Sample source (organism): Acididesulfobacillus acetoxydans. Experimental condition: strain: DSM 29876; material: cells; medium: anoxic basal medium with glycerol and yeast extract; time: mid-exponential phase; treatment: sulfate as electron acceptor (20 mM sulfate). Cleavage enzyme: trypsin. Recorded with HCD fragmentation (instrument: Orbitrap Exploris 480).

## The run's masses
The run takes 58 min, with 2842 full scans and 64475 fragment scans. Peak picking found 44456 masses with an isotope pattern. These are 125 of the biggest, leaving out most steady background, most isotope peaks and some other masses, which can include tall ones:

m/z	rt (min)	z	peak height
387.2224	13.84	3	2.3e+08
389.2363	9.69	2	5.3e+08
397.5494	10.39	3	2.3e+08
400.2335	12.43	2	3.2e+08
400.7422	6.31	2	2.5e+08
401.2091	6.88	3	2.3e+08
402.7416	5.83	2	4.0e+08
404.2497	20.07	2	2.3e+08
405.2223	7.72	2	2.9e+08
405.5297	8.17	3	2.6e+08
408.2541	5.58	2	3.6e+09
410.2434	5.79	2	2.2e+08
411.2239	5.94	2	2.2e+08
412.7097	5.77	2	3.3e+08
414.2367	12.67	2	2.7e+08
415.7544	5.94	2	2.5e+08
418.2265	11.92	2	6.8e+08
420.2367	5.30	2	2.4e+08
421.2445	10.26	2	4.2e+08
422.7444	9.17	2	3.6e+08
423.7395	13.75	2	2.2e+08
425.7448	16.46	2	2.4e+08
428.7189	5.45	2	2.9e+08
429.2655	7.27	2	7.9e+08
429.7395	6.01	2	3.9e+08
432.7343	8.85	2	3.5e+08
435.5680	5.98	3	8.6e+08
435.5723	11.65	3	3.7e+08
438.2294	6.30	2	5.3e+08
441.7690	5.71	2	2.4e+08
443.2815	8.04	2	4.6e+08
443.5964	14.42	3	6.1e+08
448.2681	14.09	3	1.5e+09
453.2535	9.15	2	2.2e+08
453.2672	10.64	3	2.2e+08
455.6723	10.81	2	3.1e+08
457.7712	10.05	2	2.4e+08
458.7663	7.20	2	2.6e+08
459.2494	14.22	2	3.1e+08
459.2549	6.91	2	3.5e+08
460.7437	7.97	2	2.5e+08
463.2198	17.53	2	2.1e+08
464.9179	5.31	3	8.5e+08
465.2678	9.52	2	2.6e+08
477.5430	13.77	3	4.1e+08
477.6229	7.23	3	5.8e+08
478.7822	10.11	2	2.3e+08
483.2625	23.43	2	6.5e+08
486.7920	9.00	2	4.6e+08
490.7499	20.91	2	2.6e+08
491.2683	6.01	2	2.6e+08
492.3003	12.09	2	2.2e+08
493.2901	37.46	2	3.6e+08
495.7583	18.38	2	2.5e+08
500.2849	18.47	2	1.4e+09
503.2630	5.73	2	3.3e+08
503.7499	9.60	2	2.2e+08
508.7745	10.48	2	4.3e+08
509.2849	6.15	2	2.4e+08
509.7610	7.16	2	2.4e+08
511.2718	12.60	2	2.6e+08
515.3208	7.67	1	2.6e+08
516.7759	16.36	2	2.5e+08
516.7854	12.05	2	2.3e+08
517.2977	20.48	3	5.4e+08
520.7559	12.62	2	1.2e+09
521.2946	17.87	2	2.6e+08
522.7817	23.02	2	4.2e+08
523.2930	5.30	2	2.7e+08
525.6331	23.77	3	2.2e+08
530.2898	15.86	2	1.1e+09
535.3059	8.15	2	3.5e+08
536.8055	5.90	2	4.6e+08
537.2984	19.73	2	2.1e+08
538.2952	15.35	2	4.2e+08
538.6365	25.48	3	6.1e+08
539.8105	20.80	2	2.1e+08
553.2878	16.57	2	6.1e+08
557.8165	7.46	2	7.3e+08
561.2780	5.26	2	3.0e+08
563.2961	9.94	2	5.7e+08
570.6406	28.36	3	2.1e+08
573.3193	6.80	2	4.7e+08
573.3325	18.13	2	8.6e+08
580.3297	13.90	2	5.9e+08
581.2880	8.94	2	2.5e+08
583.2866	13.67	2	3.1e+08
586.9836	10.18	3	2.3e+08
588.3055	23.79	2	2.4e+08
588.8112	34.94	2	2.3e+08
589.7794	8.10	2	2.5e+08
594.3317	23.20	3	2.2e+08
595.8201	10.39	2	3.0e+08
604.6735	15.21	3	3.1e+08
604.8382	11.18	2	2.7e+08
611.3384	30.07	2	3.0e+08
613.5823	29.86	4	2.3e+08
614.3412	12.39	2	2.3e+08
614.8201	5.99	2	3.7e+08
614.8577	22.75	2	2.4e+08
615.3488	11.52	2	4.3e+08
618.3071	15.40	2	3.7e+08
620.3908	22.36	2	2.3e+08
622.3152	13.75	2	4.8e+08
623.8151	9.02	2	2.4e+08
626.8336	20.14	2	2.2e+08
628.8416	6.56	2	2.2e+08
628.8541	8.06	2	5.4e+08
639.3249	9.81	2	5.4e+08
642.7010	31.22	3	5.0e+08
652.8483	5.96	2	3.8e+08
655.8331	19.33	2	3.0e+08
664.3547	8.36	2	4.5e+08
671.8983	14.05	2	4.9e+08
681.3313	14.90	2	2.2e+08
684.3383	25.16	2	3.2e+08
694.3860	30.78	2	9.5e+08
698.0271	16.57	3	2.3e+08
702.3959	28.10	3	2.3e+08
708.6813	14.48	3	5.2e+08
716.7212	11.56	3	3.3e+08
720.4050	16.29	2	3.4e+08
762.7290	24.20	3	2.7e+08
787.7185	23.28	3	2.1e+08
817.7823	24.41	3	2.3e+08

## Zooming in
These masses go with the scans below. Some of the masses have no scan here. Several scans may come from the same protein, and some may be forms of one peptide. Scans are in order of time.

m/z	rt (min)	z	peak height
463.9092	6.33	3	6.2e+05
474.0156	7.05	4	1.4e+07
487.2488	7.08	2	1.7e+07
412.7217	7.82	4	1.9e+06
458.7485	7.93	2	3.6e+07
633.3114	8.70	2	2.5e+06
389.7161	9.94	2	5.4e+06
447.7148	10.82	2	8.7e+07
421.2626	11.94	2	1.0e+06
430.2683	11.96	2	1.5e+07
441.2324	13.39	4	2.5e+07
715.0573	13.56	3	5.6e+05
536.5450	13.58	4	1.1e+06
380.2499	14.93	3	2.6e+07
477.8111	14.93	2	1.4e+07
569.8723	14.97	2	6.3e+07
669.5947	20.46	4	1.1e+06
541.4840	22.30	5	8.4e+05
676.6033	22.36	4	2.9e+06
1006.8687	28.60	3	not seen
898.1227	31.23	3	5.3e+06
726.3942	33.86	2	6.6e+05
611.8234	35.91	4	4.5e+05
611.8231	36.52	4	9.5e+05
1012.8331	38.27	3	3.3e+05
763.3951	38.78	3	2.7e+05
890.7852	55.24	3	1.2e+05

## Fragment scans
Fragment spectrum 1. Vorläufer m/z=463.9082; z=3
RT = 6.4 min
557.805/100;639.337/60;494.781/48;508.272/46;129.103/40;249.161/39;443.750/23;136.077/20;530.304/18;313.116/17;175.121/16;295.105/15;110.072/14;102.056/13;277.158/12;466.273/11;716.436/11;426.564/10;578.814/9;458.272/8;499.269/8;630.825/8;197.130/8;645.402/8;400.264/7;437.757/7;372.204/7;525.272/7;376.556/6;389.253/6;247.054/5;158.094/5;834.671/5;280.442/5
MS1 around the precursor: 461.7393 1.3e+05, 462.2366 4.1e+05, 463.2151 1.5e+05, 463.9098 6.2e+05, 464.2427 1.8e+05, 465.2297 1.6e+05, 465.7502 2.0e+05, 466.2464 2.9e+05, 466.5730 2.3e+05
Peak assignments: 175.121 [y1 +R], 389.253 [y3 +LT], 645.402 [y5 +QK], 716.436 [y6 +A], 437.757 [y8(2+) +SA], 466.273 [y9(2+) +G], 494.781 [y10(2+) +G], 530.304 [y11(2+) +A], 630.825 [y13(2+) +SN], 158.094 [y1-NH3], 578.814 [y12-NH3(2+)], 313.116 [b3-H2O], 102.056 [a1]
What it could be: {"ESNAGGSAAQKLTR": "high, 99%"}

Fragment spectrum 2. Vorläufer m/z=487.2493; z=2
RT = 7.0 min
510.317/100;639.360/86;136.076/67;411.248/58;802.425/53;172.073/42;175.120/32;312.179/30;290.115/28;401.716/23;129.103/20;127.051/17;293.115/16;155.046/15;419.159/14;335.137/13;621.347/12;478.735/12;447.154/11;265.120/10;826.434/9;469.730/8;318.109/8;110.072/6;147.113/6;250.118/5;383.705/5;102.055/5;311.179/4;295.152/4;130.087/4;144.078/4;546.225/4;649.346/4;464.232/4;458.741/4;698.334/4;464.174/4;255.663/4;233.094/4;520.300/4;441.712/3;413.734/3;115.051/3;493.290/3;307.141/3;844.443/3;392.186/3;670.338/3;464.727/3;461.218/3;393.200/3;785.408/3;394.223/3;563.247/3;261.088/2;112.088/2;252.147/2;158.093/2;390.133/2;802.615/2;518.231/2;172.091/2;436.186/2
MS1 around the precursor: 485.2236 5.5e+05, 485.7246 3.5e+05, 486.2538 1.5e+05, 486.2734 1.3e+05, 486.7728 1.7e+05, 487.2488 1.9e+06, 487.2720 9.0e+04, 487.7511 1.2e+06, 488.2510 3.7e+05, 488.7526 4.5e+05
Peak assignments: 175.120 [y1 +R], 312.179 [y2 +H], 411.248 [y3 +V], 510.317 [y4 +V], 255.663 [y4(2+)], 639.360 [y5 +E], 802.425 [y6 +Y], 401.716 [y6(2+)], 458.741 [y7(2+) +N], 172.073 [b2 +GN], 335.137 [b3 +Y], 563.247 [b5 +EV], 158.093 [y1-NH3], 295.152 [y2-NH3], 394.223 [y3-NH3], 493.290 [y4-NH3], 621.347 [y5-H2O], 311.179 [y5-H2O(2+)], 393.200 [y6-NH3(2+)], 155.046 [b2-NH3], 318.109 [b3-NH3], 447.154 [b4-NH3], 546.225 [b5-NH3], 144.078 [a2], 307.141 [a3], 478.735 [precursor-NH3(2+)], 265.120 [YE-CO internal], 293.115 [YE internal], 392.186 [YEV internal], 102.055 [Imm-E], 110.072 [Imm-H], 112.088 [Imm-R-NH3], 136.076 [Imm-Y]
What it could be: {"GNYEVVHR": "high, 99%"}

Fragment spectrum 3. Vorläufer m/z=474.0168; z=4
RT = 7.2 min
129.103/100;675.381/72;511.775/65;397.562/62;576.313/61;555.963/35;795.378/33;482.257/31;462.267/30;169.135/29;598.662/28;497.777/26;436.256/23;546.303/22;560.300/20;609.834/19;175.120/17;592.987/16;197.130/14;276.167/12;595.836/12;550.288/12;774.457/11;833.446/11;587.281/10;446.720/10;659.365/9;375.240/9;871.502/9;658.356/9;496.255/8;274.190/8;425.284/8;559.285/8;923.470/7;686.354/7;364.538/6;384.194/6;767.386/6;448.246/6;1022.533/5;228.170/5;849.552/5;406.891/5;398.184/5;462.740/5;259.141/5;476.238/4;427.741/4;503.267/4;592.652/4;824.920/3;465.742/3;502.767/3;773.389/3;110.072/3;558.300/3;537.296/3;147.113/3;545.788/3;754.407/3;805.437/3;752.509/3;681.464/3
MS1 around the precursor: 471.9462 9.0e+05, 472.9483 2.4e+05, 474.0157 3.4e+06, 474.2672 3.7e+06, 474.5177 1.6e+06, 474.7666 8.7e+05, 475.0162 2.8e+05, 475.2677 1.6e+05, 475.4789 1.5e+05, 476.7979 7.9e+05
Peak assignments: 175.120 [y1 +R], 276.167 [y2 +T], 375.240 [y3 +V], 462.267 [y4 +S], 576.313 [y5 +N], 675.381 [y6 +V], 774.457 [y7 +V], 871.502 [y8 +P], 436.256 [y8(2+)], 754.407 [y13(2+)], 503.267 [y13(3+)], 833.446 [y15(2+) +GT], 555.963 [y15(3+)], 598.662 [y16(3+) +K], 228.170 [b2 +VK], 1022.533 [b9], 511.775 [b9(2+)], 560.300 [b10(2+) +P], 609.834 [b11(2+) +V], 406.891 [b11(3+)], 659.365 [b12(2+) +V], 259.141 [y2-NH3], 558.300 [y5-H2O], 559.285 [y5-NH3], 658.356 [y6-NH3], 427.741 [y8-NH3(2+)], 824.920 [y15-NH3(2+)], 502.767 [b9-H2O(2+)], 169.135 [PV-CO internal], 197.130 [PV internal], 110.072 [Imm-H]
What it could be: {"VKGTVDREHPVVNSVTR": "high, 99%"}

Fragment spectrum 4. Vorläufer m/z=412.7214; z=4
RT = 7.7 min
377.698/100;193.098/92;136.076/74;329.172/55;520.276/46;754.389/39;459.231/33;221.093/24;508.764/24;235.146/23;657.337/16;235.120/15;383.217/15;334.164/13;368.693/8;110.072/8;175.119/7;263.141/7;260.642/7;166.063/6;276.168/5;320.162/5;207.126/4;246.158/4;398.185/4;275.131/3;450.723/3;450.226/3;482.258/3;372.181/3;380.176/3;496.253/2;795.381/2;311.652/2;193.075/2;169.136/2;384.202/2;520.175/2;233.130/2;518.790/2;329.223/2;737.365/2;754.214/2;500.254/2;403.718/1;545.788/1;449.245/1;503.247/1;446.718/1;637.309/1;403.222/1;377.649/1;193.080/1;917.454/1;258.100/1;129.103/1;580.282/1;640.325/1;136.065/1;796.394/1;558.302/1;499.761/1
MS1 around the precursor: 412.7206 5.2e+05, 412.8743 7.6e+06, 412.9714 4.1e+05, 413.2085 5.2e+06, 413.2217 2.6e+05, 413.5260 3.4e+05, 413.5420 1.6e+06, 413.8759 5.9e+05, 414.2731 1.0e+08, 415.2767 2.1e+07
Peak assignments: 175.119 [y1 +R], 276.168 [y2 +T], 558.302 [y5 +NS[Dehydrated]V], 795.381 [b7], 446.718 [b8(2+) +P], 496.253 [b9(2+) +V], 545.788 [b10(2+) +V], 110.072 [Imm-H]
What it could be: {"GTVDREHPVVNS[Dehydrated]VTR": "very low, 35%"}

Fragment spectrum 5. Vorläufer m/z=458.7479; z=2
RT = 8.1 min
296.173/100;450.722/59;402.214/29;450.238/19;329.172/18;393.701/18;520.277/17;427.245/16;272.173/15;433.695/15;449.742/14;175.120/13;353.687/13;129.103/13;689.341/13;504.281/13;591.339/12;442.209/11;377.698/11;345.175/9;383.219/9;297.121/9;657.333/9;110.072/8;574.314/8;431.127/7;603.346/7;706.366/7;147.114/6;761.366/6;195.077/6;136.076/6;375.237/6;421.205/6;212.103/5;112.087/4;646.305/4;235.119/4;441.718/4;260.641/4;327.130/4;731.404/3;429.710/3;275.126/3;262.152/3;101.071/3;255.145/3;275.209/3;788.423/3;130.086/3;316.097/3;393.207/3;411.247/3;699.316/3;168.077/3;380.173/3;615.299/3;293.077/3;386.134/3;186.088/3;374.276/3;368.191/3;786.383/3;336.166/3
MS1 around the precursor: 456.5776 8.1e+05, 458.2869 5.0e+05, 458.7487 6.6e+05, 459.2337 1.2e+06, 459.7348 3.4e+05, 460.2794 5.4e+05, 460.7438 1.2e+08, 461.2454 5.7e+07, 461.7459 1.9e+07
Peak assignments: 175.120 [y1 +R], 262.152 [y2 +S], 375.237 [y3 +L], 504.281 [y4 +E], 603.346 [y5 +V], 731.404 [y6 +Q], 788.423 [y7 +G], 186.088 [b2 +QG], 168.077 [b2-H2O], 297.121 [b3-NH3], 101.071 [a1], 449.742 [precursor-H2O(2+)], 450.238 [precursor-NH3(2+)], 112.087 [Imm-R-NH3]
What it could be: {"QGQVELSR": "high, 99%"}

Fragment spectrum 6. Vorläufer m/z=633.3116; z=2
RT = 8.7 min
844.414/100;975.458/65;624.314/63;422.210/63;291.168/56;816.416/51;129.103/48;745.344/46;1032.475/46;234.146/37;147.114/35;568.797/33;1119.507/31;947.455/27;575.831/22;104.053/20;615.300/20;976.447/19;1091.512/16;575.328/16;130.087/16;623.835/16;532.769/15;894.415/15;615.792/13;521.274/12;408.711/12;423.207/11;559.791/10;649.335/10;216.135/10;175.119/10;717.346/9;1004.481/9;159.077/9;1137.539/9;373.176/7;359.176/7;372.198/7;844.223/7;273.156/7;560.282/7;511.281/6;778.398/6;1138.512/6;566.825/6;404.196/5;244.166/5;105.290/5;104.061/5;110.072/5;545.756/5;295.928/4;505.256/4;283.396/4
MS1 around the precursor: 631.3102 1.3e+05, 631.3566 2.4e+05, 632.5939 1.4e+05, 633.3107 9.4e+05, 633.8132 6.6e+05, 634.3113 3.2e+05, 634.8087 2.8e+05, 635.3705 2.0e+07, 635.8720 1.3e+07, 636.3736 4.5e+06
Peak assignments: 147.114 [y1 +K], 234.146 [y2 +S], 291.168 [y3 +G], 422.210 [y4 +M], 521.274 [y5 +V], 649.335 [y7 +GA], 894.415 [y10 +GGM], 159.077 [b2 +SA], 372.198 [b4 +GR], 745.344 [b9], 373.176 [b9(2+)], 844.414 [b10 +V], 975.458 [b11 +M], 1032.475 [b12 +G], 1119.507 [b13 +S], 129.103 [y1-H2O], 130.087 [y1-NH3], 216.135 [y2-H2O], 273.156 [y3-H2O], 404.196 [y4-H2O], 545.756 [y12-NH3(2+)], 717.346 [a9], 816.416 [a10], 947.455 [a11], 1004.481 [a12], 1091.512 [a13], 359.176 [MGAV internal], 104.053 [Imm-M]
What it could be: {"SAGRGGMGAVMGSK": "high, 99%"}

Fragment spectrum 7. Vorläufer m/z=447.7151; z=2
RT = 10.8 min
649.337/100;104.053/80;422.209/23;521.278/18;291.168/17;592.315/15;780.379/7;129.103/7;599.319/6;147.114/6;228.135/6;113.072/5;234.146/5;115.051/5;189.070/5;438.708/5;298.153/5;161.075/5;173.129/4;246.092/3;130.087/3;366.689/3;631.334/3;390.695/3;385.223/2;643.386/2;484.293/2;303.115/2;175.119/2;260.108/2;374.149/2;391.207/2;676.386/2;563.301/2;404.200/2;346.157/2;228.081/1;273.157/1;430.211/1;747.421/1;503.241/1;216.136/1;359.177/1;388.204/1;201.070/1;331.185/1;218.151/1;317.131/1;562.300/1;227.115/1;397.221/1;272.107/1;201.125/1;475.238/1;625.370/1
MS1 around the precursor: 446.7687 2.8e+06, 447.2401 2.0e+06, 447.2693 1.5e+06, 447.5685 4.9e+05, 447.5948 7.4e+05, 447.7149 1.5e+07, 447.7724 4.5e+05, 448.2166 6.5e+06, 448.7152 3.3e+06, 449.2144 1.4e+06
Compared with scan 6, the neutral mass is about 371.19 Da lighter. Recurring here: scan 6's y1, y2, y3, y4, y5 and y7. Shifted by that mass: that scan's b9 to 374.149 (b5 here).
Peak assignments: 147.114 [y1 +K], 234.146 [y2 +S], 291.168 [y3 +G], 422.209 [y4 +M], 521.278 [y5 +V], 592.315 [y6 +A], 649.337 [y7 +G], 780.379 [y8 +M], 390.695 [y8(2+)], 115.051 [b2 +GG], 246.092 [b3 +M], 303.115 [b4 +G], 374.149 [b5 +A], 129.103 [y1-H2O], 130.087 [y1-NH3], 216.136 [y2-H2O], 273.157 [y3-H2O], 404.200 [y4-H2O], 228.081 [b3-H2O], 346.157 [a5], 438.708 [precursor-H2O(2+)], 161.075 [GM-CO internal], 189.070 [GM internal], 228.135 [GAV internal], 260.108 [MGA internal], 317.131 [GMGA internal], 359.177 [MGAV internal], 104.053 [Imm-M]
What it could be: {"GGMGAVMGSK": "high, 99%"}

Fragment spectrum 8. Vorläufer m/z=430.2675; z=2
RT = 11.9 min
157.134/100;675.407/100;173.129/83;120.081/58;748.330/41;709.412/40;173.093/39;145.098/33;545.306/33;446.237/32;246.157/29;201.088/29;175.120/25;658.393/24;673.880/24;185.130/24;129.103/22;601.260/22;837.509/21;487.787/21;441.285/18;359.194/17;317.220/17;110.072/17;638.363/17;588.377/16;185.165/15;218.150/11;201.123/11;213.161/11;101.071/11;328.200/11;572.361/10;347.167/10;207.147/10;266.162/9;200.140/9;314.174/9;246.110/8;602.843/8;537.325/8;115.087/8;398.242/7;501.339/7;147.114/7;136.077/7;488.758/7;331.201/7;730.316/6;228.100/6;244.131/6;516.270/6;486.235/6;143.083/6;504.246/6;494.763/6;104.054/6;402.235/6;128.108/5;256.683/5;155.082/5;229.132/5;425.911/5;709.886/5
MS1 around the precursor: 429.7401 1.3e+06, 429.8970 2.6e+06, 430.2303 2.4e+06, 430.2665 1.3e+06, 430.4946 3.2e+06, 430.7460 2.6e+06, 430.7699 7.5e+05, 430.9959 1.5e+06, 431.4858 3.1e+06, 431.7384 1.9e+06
Peak assignments: 147.114 [y1 +K], 218.150 [y2 +A], 317.220 [y3 +V], 501.339 [y5 +AI], 588.377 [y6 +S], 675.407 [y7 +S], 185.130 [b2 +AL], 359.194 [b4 +SS], 129.103 [y1-H2O], 200.140 [y2-H2O], 201.123 [y2-NH3], 157.134 [a2], 331.201 [a4], 228.100 [SSA-H2O internal], 246.110 [SSA internal]
What it could be: {"ALSSAIVAK": "high, 99%"}
Probably mixed in: AEIVVGDR (2+), giving 175.120 [y1], 201.088 [b2], 314.174 [b3], 347.167 [y3], 446.237 [y4], 545.306 [y5], 658.393 [y6]

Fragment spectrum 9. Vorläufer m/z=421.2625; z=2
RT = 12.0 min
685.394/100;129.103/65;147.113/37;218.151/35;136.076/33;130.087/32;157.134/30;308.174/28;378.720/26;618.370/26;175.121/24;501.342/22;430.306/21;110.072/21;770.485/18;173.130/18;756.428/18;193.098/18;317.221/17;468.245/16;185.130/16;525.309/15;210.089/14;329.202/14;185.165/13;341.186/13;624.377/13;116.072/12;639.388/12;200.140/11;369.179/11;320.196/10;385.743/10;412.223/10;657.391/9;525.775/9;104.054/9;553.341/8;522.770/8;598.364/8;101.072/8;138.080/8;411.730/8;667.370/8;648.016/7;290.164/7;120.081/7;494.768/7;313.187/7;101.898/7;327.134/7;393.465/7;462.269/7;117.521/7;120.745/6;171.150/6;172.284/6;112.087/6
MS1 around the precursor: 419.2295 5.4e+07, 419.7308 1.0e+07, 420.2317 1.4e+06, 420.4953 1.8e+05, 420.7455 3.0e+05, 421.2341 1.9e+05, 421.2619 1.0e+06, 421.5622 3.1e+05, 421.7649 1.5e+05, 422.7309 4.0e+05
Against scan 8, the neutral mass is about 18.01 Da lighter. Shared peaks include that scan's b2, y1, y2, y3 and y5. Moved by the same mass: scan 8's b4 to 341.186, y7 to 657.391.
Peak assignments: 147.113 [y1 +K], 218.151 [y2 +A], 317.221 [y3 +V], 430.306 [y4 +I], 501.342 [y5 +A], 657.391 [y7 +SS[Dehydrated]], 329.202 [y7(2+)], 770.485 [y8 +L], 385.743 [y8(2+)], 185.130 [b2 +AL], 341.186 [b4 +SS[Dehydrated]], 412.223 [b5 +A], 525.309 [b6 +I], 624.377 [b7 +V], 129.103 [y1-H2O], 130.087 [y1-NH3], 200.140 [y2-H2O], 553.341 [y6-NH3], 639.388 [y7-H2O], 320.196 [y7-H2O(2+)], 157.134 [a2], 313.187 [a4]
What it could be: {"ALSS[Dehydrated]AIVAK": "low, 50%", "ALS[Dehydrated]SAIVAK": "low, 40%"}
The fragments leave the site open.

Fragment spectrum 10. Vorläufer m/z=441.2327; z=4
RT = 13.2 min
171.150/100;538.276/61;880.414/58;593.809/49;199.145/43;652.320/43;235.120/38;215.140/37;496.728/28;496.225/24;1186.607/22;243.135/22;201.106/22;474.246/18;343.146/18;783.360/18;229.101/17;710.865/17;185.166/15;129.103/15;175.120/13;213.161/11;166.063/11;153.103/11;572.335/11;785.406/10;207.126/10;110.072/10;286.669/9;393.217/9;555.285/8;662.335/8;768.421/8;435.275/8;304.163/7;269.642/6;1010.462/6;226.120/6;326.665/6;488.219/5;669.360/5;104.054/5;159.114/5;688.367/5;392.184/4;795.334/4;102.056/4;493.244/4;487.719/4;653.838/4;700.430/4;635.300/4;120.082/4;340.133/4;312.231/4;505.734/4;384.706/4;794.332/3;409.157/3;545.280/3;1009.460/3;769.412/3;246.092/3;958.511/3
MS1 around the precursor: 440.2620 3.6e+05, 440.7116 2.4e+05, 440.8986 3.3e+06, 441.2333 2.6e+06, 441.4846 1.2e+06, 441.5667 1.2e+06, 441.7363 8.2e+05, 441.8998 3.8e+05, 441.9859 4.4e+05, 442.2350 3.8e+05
Peak assignments: none
What it could be: no confident match
A peptide near this m/z would explain some peaks: VVLEPMNPHER (3+), giving 175.120 [y1], 199.145 [b2], 304.163 [y2], 538.276 [y4], 652.320 [y5], 669.360 [b6], 783.360 [y6], 880.414 [y7]

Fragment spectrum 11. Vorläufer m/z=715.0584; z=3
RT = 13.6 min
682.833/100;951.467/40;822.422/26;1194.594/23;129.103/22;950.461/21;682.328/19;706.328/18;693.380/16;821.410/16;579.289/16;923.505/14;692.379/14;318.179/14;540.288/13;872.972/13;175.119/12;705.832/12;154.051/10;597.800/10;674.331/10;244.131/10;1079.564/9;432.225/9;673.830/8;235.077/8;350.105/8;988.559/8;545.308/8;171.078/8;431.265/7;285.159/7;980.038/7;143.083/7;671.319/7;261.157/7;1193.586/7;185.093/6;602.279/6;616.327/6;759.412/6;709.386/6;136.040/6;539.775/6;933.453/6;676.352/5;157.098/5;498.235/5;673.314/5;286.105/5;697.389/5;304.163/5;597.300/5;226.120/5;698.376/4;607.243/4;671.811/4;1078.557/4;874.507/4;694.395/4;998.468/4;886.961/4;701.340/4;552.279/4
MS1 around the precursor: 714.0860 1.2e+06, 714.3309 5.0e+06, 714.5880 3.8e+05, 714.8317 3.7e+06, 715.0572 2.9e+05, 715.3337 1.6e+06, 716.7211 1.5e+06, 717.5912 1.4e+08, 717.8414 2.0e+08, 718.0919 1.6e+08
Peak assignments: 175.119 [y1 +R], 874.507 [y8], 988.559 [y10 +GG], 759.412 [y15(2+)], 872.972 [y18(2+) +GGI], 923.505 [y19(2+) +T], 980.038 [y20(2+) +L], 185.093 [b2 +SP], 157.098 [a2], 709.386 [precursor-NH3(3+)]
What it could be: {"SPLTGGIKESNAGGSAAQKLTR": "fairly high, 90%"}
Probably mixed in: SM[Oxidation]DKEELFQER (2+), giving 235.077 [b2], 304.163 [y2], 350.105 [b3], 432.225 [y3], 579.289 [y4], 607.243 [b5], 692.379 [y5], 950.461 [y7], 1078.557 [y8], 1193.586 [y9]

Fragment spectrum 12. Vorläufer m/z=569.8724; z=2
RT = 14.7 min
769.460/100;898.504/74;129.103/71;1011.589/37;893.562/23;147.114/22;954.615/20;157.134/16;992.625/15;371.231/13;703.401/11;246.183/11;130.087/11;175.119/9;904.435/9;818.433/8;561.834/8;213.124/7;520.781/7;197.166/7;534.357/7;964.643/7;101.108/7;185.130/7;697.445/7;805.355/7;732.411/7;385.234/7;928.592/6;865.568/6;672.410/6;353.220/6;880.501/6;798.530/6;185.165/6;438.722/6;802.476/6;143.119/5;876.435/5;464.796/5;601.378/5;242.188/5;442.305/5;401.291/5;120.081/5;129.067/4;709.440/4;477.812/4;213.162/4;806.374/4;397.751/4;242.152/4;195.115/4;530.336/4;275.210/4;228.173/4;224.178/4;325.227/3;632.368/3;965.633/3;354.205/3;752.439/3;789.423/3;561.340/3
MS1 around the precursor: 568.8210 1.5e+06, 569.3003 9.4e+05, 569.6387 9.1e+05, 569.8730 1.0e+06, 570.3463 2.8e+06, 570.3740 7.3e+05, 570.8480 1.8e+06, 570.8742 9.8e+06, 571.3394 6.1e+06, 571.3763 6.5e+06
Peak assignments: 147.114 [y1 +K], 246.183 [y2 +V], 442.305 [y4 +PV], 798.530 [y7 +TRV], 954.615 [y9 +GV], 477.812 [y9(2+)], 534.357 [y10(2+) +L], 185.130 [b2 +AL], 242.152 [b3 +G], 697.445 [b7], 397.751 [b8(2+) +P], 893.562 [b9 +V], 992.625 [b10 +V], 129.103 [y1-H2O], 130.087 [y1-NH3], 228.173 [y2-H2O], 157.134 [a2], 865.568 [a9], 964.643 [a10], 101.108 [Imm-K]
What it could be: {"ALGVTRVPVVK": "high, 99%"}
Probably mixed in: KIEPAAEIIR (2+), giving 175.119 [y1], 242.188 [b2], 371.231 [b3], 401.291 [y3], 530.336 [y4], 672.410 [y6], 769.460 [y7], 898.504 [y8], 1011.589 [y9]

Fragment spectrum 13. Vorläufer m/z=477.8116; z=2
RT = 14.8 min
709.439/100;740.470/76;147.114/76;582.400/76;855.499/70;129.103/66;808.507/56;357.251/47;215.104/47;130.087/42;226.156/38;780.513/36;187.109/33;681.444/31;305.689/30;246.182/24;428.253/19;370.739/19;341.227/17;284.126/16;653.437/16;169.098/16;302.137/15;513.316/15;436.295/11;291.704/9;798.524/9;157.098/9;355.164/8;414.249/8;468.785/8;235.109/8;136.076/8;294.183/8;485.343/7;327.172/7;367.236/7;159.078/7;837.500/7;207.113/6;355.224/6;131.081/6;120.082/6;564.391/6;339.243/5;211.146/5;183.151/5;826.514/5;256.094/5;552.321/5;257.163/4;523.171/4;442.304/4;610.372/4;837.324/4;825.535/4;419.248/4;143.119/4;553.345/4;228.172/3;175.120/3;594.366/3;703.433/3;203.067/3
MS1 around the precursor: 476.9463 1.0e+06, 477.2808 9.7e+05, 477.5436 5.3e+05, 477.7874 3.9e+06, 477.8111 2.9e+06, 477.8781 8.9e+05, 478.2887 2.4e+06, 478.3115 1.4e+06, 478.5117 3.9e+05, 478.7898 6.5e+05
Relative to scan 12, the neutral mass is about 184.12 Da lighter. The peaks in common include scan 12's y1, y2, y4 and y7. Shifted by that mass, divided by the ion's charge: that scan's b7 to 513.316 (b5 here), b8(2+) to 305.689 (b6(2+) here), b9 to 709.439 (b7 here), b10 to 808.507 (b8 here).
Peak assignments: 147.114 [y1 +K], 246.182 [y2 +V], 442.304 [y4 +PV], 798.524 [y7 +TRV], 157.098 [b2 +GV], 414.249 [b4 +TR], 513.316 [b5 +V], 257.163 [b5(2+)], 610.372 [b6 +P], 305.689 [b6(2+)], 709.439 [b7 +V], 355.224 [b7(2+)], 808.507 [b8 +V], 130.087 [y1-NH3], 228.172 [y2-H2O], 780.513 [y7-H2O], 129.103 [a2], 681.444 [a7]
What it could be: {"GVTRVPVVK": "high, 99%"}

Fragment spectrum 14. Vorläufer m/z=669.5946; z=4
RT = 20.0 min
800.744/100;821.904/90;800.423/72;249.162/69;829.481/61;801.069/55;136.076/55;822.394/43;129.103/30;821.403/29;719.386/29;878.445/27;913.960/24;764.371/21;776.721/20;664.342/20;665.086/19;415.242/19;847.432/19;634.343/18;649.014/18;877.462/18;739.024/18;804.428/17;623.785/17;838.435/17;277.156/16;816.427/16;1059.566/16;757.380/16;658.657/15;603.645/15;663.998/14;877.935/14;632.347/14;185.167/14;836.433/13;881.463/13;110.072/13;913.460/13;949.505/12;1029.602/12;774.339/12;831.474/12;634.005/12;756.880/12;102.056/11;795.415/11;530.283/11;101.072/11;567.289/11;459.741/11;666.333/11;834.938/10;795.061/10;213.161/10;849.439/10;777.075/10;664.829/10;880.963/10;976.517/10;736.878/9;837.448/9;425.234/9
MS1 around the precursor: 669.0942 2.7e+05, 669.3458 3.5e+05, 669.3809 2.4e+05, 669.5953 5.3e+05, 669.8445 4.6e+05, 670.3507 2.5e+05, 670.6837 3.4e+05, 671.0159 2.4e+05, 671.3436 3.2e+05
Peak assignments: 837.448 [y16(2+)], 880.963 [y17(2+) +S], 949.505 [y18(2+) +H], 739.024 [y21(3+) +DDS], 776.721 [y22(3+) +I], 277.156 [b2 +YI], 129.103 [y1-H2O], 249.162 [a2], 665.086 [precursor-H2O(4+)], 102.056 [Imm-E], 110.072 [Imm-H], 136.076 [Imm-Y], 881.463 [y17(2+)+i]
What it could be: {"YIAIDDSHSSGPELVNGEKFRAAAK": "fairly high, 90%"}

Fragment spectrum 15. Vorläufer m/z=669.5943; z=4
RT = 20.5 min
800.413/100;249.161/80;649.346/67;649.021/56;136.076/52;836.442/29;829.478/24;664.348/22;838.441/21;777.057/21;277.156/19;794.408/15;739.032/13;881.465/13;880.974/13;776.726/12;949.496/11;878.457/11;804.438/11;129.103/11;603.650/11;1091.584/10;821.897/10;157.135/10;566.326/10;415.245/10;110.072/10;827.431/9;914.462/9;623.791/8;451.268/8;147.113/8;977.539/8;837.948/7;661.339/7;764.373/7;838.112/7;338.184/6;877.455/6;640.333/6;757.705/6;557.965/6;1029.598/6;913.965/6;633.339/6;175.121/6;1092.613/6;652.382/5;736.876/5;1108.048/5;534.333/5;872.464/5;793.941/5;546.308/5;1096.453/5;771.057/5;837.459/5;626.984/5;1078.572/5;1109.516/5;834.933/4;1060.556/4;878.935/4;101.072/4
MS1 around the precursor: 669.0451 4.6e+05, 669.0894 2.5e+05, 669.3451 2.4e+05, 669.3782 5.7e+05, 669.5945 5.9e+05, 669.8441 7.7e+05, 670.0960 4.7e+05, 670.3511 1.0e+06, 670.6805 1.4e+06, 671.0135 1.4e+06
The same precursor as scan 14 and at about the same time. Shared peaks include scan 14's b2, y16(2+), y17(2+), y18(2+), y21(3+) and y22(3+).
Peak assignments: 147.113 [y1 +K], 546.308 [y10(2+)], 652.382 [y12(2+) +LV], 793.941 [y15(2+) +GPE], 837.459 [y16(2+) +S], 880.974 [y17(2+) +S], 949.496 [y18(2+) +H], 633.339 [y18(3+)], 1108.048 [y21(2+) +DDS], 739.032 [y21(3+)], 776.726 [y22(3+) +I], 800.413 [y23(3+) +A], 838.112 [y24(3+) +I], 277.156 [b2 +YI], 129.103 [y1-H2O], 872.464 [y17-NH3(2+)], 249.161 [a2], 110.072 [Imm-H], 136.076 [Imm-Y], 777.057 [y22(3+)+i]
What it could be: {"YIAIDDSHSSGPELVNGEKFRAAAK": "high, 99%"}
Probably mixed in: GDQHVQVLVTVPTKLNEK (3+), giving 764.373 [b7], 829.478 [y7], 877.455 [b8], 1029.598 [y9]

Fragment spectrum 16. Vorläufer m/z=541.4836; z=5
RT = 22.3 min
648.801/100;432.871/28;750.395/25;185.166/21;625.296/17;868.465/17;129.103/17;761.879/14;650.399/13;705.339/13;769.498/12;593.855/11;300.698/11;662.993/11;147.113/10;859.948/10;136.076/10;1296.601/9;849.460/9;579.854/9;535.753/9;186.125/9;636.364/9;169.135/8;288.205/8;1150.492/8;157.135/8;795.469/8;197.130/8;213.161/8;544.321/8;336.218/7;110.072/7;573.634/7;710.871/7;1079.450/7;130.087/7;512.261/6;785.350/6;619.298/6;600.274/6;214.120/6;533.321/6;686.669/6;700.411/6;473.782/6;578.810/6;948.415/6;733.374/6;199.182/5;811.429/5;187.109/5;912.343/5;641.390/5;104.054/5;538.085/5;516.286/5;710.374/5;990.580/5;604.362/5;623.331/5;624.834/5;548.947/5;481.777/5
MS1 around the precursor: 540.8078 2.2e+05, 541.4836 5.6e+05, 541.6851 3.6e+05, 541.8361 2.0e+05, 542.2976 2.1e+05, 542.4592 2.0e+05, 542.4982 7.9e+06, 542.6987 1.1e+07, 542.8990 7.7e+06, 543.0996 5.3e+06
Peak assignments: 750.395 [y6], 849.460 [y7 +V], 481.777 [y8(2+) +L], 623.331 [y11(2+) +GPE], 710.374 [y13(2+) +SS], 625.296 [y17(3+)], 662.993 [y18(3+) +I], 686.669 [y19(3+) +A], 733.374 [y6-NH3], 516.286 [b4-NH3], 700.411 [b6-NH3], 538.085 [precursor-NH3(5+)], 110.072 [Imm-H], 136.076 [Imm-Y], 710.871 [y13(2+)+i]
What it could be: {"QIKYIAIDDSHSSGPELVNGEKFR": "fairly high, 90%"}

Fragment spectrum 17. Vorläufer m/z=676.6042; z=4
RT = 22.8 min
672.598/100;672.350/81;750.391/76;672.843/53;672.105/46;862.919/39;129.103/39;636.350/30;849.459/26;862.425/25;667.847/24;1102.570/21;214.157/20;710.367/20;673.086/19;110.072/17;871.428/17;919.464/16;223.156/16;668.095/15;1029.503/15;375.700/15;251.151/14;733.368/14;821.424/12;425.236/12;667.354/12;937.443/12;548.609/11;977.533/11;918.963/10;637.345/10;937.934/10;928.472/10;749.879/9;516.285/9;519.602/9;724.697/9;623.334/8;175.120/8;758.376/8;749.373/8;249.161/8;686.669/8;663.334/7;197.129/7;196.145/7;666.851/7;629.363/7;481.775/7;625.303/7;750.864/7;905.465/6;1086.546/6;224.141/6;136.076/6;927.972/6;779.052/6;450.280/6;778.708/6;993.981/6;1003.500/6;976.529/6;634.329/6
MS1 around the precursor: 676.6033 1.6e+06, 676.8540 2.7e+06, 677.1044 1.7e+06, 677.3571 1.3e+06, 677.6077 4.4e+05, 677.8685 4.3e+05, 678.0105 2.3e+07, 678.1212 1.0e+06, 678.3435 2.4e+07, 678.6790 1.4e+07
The same neutral mass as scan 16, in a different charge state and at about the same time. Recurring here: scan 16's y6, y7, y8(2+), y11(2+), y13(2+), y17(3+) and y19(3+).
Peak assignments: 175.120 [y1 +R], 450.280 [y3 +KF], 636.350 [y5 +GE], 750.391 [y6 +N], 375.700 [y6(2+)], 849.459 [y7 +V], 425.236 [y7(2+)], 481.775 [y8(2+) +L], 623.334 [y11(2+) +GPE], 666.851 [y12(2+) +S], 710.367 [y13(2+) +S], 519.602 [y14(3+) +H], 548.609 [y15(3+) +S], 937.443 [y17(2+) +DD], 625.303 [y17(3+)], 993.981 [y18(2+) +I], 1029.503 [y19(2+) +A], 686.669 [y19(3+)], 778.708 [y21(3+) +YI], 821.424 [y22(3+) +K], 758.376 [b14(2+)], 871.428 [b16(2+) +PE], 927.972 [b17(2+) +L], 733.368 [y6-NH3], 224.141 [b2-H2O], 516.285 [b4-NH3], 629.363 [b5-NH3], 634.329 [b11-NH3(2+)], 749.373 [b14-H2O(2+)], 862.425 [b16-H2O(2+)], 862.919 [b16-NH3(2+)], 918.963 [b17-H2O(2+)], 919.464 [b17-NH3(2+)], 214.157 [a2], 672.105 [precursor-H2O(4+)], 672.350 [precursor-NH3(4+)], 110.072 [Imm-H], 136.076 [Imm-Y], 672.598 [precursor-NH3(4+)+i], 672.843 [precursor-NH3(4+)+2i], 749.879 [b14-H2O(2+)+i], 928.472 [b17(2+)+i]
What it could be: {"QIKYIAIDDSHSSGPELVNGEKFR": "high, 99%"}

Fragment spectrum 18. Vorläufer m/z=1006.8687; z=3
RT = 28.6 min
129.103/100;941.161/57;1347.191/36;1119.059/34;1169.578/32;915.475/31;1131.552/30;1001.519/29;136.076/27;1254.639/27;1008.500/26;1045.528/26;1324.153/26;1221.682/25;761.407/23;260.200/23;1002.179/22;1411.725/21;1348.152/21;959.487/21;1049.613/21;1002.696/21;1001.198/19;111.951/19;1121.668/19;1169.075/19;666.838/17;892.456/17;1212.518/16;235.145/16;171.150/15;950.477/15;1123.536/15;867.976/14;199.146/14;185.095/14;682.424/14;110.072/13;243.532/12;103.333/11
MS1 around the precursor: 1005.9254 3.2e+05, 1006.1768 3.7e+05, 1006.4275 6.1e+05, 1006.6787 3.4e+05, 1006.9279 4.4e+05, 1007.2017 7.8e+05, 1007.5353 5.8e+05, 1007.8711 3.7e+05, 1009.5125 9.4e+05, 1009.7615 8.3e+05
Peak assignments: 260.200 [y2 +LK], 1049.613 [y10], 1221.682 [y12 +TA], 915.475 [y18(2+)], 1169.075 [y23(2+)], 199.146 [b2 +VV], 682.424 [b7], 129.103 [y1-H2O], 950.477 [y19-NH3(2+)], 171.150 [a2], 1001.198 [precursor-NH3(3+)], 110.072 [Imm-H], 136.076 [Imm-Y], 1169.578 [y23(2+)+i]
What it could be: {"VVKGQGLTFATSPMGADHTAGYAVTANILK": "low, 60%"}

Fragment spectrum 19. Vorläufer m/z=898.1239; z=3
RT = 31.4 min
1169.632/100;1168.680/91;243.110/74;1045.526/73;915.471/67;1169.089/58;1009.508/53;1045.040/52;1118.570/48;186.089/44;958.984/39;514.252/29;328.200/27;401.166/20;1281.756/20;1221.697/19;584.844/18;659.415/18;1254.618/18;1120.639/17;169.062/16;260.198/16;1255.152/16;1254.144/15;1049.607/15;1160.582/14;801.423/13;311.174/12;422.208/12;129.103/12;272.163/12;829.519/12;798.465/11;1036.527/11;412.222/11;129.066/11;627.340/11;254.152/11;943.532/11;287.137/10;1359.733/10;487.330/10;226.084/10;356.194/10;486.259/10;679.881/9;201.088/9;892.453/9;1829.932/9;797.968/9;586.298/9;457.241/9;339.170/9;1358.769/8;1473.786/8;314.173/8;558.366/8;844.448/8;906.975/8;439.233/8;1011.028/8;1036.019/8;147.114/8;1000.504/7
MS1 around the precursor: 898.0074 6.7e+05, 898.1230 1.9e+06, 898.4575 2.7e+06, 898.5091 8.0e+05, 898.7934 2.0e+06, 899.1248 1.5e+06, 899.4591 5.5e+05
Peak assignments: 147.114 [y1 +K], 260.198 [y2 +L], 487.330 [y4 +NI], 558.366 [y5 +A], 659.415 [y6 +T], 829.519 [y8 +AV], 1049.607 [y10 +GY], 1120.639 [y11 +A], 1221.697 [y12 +T], 1358.769 [y13 +H], 679.881 [y13(2+)], 1473.786 [y14 +D], 801.423 [y16(2+) +GA], 1829.932 [y18 +PM], 915.471 [y18(2+)], 958.984 [y19(2+) +S], 1009.508 [y20(2+) +T], 1045.040 [y21(2+) +A], 1118.570 [y22(2+) +F], 1169.089 [y23(2+) +T], 1254.144 [y25(2+) +GL], 186.089 [b2 +GQ], 243.110 [b3 +G], 356.194 [b4 +L], 457.241 [b5 +T], 129.103 [y1-H2O], 1000.504 [y20-H2O(2+)], 1036.019 [y21-H2O(2+)], 1036.527 [y21-NH3(2+)], 1160.582 [y23-NH3(2+)], 169.062 [b2-NH3], 226.084 [b3-NH3], 339.170 [b4-NH3], 439.233 [b5-H2O], 586.298 [b6-H2O], 328.200 [a4], 892.453 [precursor-NH3(3+)], 129.066 [GA internal], 254.152 [GLT-H2O internal], 272.163 [GLT internal], 287.137 [TAN internal]
What it could be: {"GQGLTFATSPMGADHTAGYAVTANILK": "high, 99%"}
Probably mixed in: AEAEILPKVEELAGVAR (2+), giving 201.088 [b2], 401.166 [b4], 514.252 [b5], 627.340 [b6], 943.532 [y9], 1168.680 [y11], 1281.756 [y12]

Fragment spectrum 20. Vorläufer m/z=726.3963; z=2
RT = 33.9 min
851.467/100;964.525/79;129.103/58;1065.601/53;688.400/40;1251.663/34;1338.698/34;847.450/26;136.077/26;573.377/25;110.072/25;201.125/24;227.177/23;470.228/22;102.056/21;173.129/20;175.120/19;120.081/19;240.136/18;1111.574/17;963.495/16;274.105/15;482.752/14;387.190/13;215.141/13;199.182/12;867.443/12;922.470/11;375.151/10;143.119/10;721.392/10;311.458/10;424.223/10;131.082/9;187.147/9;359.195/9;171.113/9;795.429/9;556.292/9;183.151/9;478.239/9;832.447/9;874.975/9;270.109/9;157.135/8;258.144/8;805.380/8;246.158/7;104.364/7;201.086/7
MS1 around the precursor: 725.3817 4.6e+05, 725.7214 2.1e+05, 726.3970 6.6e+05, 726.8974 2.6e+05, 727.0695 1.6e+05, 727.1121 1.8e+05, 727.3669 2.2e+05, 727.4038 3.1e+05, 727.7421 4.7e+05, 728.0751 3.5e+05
Peak assignments: 175.120 [y1 +R], 246.158 [y2 +A], 573.377 [y5 +TIL], 688.400 [y6 +D], 851.467 [y7 +Y], 1065.601 [y9 +TL], 1251.663 [y11 +GE], 1338.698 [y12 +S], 201.125 [b2 +IS], 258.144 [b3 +G], 387.190 [b4 +E], 240.136 [b3-H2O], 470.228 [b5-H2O], 173.129 [a2], 359.195 [a4], 187.147 [TL-CO internal], 199.182 [IL-CO internal], 215.141 [TL internal], 227.177 [IL internal], 274.105 [SGE internal], 375.151 [SGET internal], 102.056 [Imm-E], 136.077 [Imm-Y]
What it could be: {"ISGETLYDTILAR": "high, 99%"}

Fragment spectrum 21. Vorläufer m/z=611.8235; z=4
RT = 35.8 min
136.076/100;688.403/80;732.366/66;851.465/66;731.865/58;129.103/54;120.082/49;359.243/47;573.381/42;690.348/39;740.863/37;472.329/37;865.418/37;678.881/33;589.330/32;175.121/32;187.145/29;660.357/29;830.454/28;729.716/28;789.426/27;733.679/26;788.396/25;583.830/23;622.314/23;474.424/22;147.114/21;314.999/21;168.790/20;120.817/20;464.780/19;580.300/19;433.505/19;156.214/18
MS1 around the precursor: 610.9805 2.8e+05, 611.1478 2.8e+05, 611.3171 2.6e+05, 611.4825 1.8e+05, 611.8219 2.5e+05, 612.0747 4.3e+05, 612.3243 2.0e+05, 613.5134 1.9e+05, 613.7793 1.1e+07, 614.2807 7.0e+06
Compared with scan 20, the neutral mass is about 992.49 Da heavier. Shared peaks include scan 20's y1, y5, y6 and y7.
Peak assignments: 175.121 [y1 +R], 359.243 [y3 +LA], 472.329 [y4 +I], 573.381 [y5 +T], 688.403 [y6 +D], 851.465 [y7 +Y], 622.314 [b5], 690.348 [b13(2+)], 740.863 [b14(2+) +T], 732.366 [b7-H2O], 731.865 [b14-H2O(2+)], 788.396 [b15-H2O(2+)], 120.082 [Imm-F], 136.076 [Imm-Y]
What it could be: {"RGNFFGADKISGETLYDTILAR": "fairly high, 90%"}

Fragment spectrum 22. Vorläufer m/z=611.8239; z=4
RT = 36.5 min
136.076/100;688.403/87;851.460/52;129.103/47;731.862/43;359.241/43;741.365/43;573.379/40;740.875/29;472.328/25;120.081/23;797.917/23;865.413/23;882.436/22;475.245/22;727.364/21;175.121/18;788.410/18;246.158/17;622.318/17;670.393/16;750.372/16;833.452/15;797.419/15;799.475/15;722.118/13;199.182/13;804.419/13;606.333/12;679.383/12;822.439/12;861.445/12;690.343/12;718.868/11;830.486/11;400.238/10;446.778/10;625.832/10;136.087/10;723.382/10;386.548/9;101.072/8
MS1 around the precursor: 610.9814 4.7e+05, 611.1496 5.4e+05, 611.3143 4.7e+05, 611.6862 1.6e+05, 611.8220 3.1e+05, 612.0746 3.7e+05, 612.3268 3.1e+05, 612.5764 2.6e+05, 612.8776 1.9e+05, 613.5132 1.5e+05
Same precursor as scan 21. Shared peaks include scan 21's b13(2+), b14(2+), y1, y3, y4, y5, y6 and y7.
Peak assignments: 175.121 [y1 +R], 246.158 [y2 +A], 359.241 [y3 +L], 472.328 [y4 +I], 573.379 [y5 +T], 688.403 [y6 +D], 851.460 [y7 +Y], 475.245 [b4], 622.318 [b5 +F], 750.372 [b7 +GA], 865.413 [b8 +D], 625.832 [b12(2+)], 690.343 [b13(2+) +E], 740.875 [b14(2+) +T], 797.419 [b15(2+) +L], 670.393 [y6-H2O], 833.452 [y7-H2O], 731.862 [b14-H2O(2+)], 788.410 [b15-H2O(2+)], 120.081 [Imm-F], 136.076 [Imm-Y], 797.917 [b15(2+)+i]
What it could be: {"RGNFFGADKISGETLYDTILAR": "high, 99%"}

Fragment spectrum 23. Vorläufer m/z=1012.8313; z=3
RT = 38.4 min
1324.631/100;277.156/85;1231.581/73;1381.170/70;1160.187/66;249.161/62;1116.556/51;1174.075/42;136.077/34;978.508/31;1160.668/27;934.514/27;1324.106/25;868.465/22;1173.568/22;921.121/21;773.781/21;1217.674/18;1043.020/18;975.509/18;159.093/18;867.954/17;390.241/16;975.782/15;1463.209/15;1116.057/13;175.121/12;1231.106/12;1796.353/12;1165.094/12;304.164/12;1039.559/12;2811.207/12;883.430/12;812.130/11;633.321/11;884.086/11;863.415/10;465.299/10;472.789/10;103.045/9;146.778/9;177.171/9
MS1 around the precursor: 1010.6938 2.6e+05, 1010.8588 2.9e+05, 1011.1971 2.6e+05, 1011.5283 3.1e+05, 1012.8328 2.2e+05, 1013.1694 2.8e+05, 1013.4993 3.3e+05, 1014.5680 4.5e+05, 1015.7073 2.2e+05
Peak assignments: 175.121 [y1 +R], 304.164 [y2 +E], 633.321 [y5 +SLE], 863.415 [y7 +TE], 867.954 [y14(2+)], 1116.057 [y18(2+)], 1173.568 [y19(2+) +D], 1324.106 [y21(2+) +WD], 277.156 [b2 +IY], 390.241 [b3 +L], 249.161 [a2], 136.077 [Imm-Y], 159.093 [Imm-W], 1174.075 [y19(2+)+i]
What it could be: {"IYLWDDFEGYPLRKDYVTESLEER": "fairly high, 90%"}

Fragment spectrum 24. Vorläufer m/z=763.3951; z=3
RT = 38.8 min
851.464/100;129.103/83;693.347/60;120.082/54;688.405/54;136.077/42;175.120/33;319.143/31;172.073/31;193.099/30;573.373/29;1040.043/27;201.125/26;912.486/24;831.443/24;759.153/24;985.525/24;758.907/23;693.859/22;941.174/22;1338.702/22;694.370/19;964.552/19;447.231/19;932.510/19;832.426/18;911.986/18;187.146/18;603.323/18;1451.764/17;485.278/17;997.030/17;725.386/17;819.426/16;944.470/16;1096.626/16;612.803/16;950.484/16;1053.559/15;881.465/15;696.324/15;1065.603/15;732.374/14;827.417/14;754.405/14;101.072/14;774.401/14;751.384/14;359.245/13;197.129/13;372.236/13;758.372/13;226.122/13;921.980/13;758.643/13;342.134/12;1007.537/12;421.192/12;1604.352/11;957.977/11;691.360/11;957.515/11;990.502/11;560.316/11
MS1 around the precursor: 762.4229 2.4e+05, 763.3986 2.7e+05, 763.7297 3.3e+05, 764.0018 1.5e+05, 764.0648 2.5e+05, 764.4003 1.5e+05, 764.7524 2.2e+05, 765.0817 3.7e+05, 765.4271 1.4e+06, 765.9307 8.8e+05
Against scan 21, the neutral mass is about 156.10 Da lighter. Recurring here: that scan's y1, y3, y5, y6 and y7.
Peak assignments: 175.120 [y1 +R], 359.245 [y3 +LA], 573.373 [y5 +TI], 688.405 [y6 +D], 851.464 [y7 +Y], 964.552 [y8 +L], 1065.603 [y9 +T], 1338.702 [y12 +SGE], 911.986 [y17(2+)], 985.525 [y18(2+) +F], 172.073 [b2 +GN], 319.143 [b3 +F], 950.484 [b9], 120.082 [Imm-F], 136.077 [Imm-Y], 912.486 [y17(2+)+i]
What it could be: {"GNFFGADKISGETLYDTILAR": "high, 99%"}

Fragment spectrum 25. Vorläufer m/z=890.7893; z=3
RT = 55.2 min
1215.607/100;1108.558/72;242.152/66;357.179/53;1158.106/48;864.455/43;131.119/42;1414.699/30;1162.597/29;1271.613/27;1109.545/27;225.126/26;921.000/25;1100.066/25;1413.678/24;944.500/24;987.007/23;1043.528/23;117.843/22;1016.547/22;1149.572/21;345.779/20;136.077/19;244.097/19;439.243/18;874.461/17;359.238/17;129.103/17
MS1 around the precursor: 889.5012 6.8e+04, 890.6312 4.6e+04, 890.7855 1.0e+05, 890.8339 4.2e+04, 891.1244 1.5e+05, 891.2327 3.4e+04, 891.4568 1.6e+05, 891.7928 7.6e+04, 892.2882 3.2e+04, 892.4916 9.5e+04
Peak assignments: 944.500 [y8], 1162.597 [y10 +FA], 1413.678 [y12 +NH], 1043.528 [y18(2+)], 242.152 [b2 +LQ], 357.179 [b3 +D], 225.126 [b2-NH3]
What it could be: {"LQDVEDMLSLINHFAEEGLMLPR": "fairly high, 90%"}

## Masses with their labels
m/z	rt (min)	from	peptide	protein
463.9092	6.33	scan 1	ESNAGGSAAQKLTR	Aldehyde ferredoxin oxidoreductase (A0A8S0WN67)
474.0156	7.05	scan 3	VKGTVDREHPVVNSVTR	NADH-quinone oxidoreductase (A0A8S0WHH3)
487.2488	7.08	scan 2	GNYEVVHR	Aldehyde ferredoxin oxidoreductase (A0A8S0WN67)
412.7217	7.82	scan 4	GTVDREHPVVNS[Dehydrated]VTR (only a guess)	NADH-quinone oxidoreductase (A0A8S0WHH3), if the peptide is right
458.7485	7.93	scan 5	QGQVELSR	Aldehyde ferredoxin oxidoreductase (A0A8S0WN67)
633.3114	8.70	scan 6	SAGRGGMGAVMGSK	Aldehyde ferredoxin oxidoreductase (A0A8S0WN67)
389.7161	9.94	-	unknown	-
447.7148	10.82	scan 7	GGMGAVMGSK	Aldehyde ferredoxin oxidoreductase (A0A8S0WN67)
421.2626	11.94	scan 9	ALSS[Dehydrated]AIVAK (site uncertain)	Aldehyde ferredoxin oxidoreductase (A0A8S0WN67)
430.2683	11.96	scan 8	ALSSAIVAK	Aldehyde ferredoxin oxidoreductase (A0A8S0WN67)
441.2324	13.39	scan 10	unknown	-
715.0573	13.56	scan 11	SPLTGGIKESNAGGSAAQKLTR	Aldehyde ferredoxin oxidoreductase (A0A8S0WN67)
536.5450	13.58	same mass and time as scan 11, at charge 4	SPLTGGIKESNAGGSAAQKLTR	Aldehyde ferredoxin oxidoreductase (A0A8S0WN67)
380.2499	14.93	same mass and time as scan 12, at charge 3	ALGVTRVPVVK	Aldehyde ferredoxin oxidoreductase (A0A8S0WN67)
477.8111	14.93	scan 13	GVTRVPVVK	Aldehyde ferredoxin oxidoreductase (A0A8S0WN67)
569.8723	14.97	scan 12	ALGVTRVPVVK	Aldehyde ferredoxin oxidoreductase (A0A8S0WN67)
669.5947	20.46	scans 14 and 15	YIAIDDSHSSGPELVNGEKFRAAAK	Aldehyde ferredoxin oxidoreductase (A0A8S0WN67)
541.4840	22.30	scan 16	QIKYIAIDDSHSSGPELVNGEKFR	Aldehyde ferredoxin oxidoreductase (A0A8S0WN67)
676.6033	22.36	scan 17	QIKYIAIDDSHSSGPELVNGEKFR	Aldehyde ferredoxin oxidoreductase (A0A8S0WN67)
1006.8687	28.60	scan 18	VVKGQGLTFATSPMGADHTAGYAVTANILK (uncertain)	Aldehyde ferredoxin oxidoreductase (A0A8S0WN67), if the peptide is right
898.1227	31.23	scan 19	GQGLTFATSPMGADHTAGYAVTANILK	Aldehyde ferredoxin oxidoreductase (A0A8S0WN67)
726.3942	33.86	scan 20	ISGETLYDTILAR	Aldehyde ferredoxin oxidoreductase (A0A8S0WN67)
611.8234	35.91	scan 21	RGNFFGADKISGETLYDTILAR	Aldehyde ferredoxin oxidoreductase (A0A8S0WN67)
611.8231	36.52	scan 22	RGNFFGADKISGETLYDTILAR	Aldehyde ferredoxin oxidoreductase (A0A8S0WN67)
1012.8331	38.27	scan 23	IYLWDDFEGYPLRKDYVTESLEER	NADH-quinone oxidoreductase (A0A8S0WHH3)
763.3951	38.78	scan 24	GNFFGADKISGETLYDTILAR	Aldehyde ferredoxin oxidoreductase (A0A8S0WN67)
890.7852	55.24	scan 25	LQDVEDMLSLINHFAEEGLMLPR	GCN5-related N-acetyltransferase = DSM 18033 (A0A8S0W9B5)

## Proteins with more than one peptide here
- Scans 1, 2, 5, 6, 7, 8, 9, 11, 12, 13, 14, 15, 16, 17, 19, 20, 21, 22 and 24: 15 peptides of Aldehyde ferredoxin oxidoreductase (DEACI_1412, A0A8S0WN67). These scans cover residues 29-37, 76-97, 136-143, 181-222, 263-284, 401-411, 425-451 and 462-469 of its 573 residues. Scan 18 may belong here too.
- Scans 3 and 23: 2 peptides of NADH-quinone oxidoreductase (DEACI_0889, A0A8S0WHH3). These scans cover residues 85-101 and 130-153 of its 163 residues. Scan 4 may belong here too.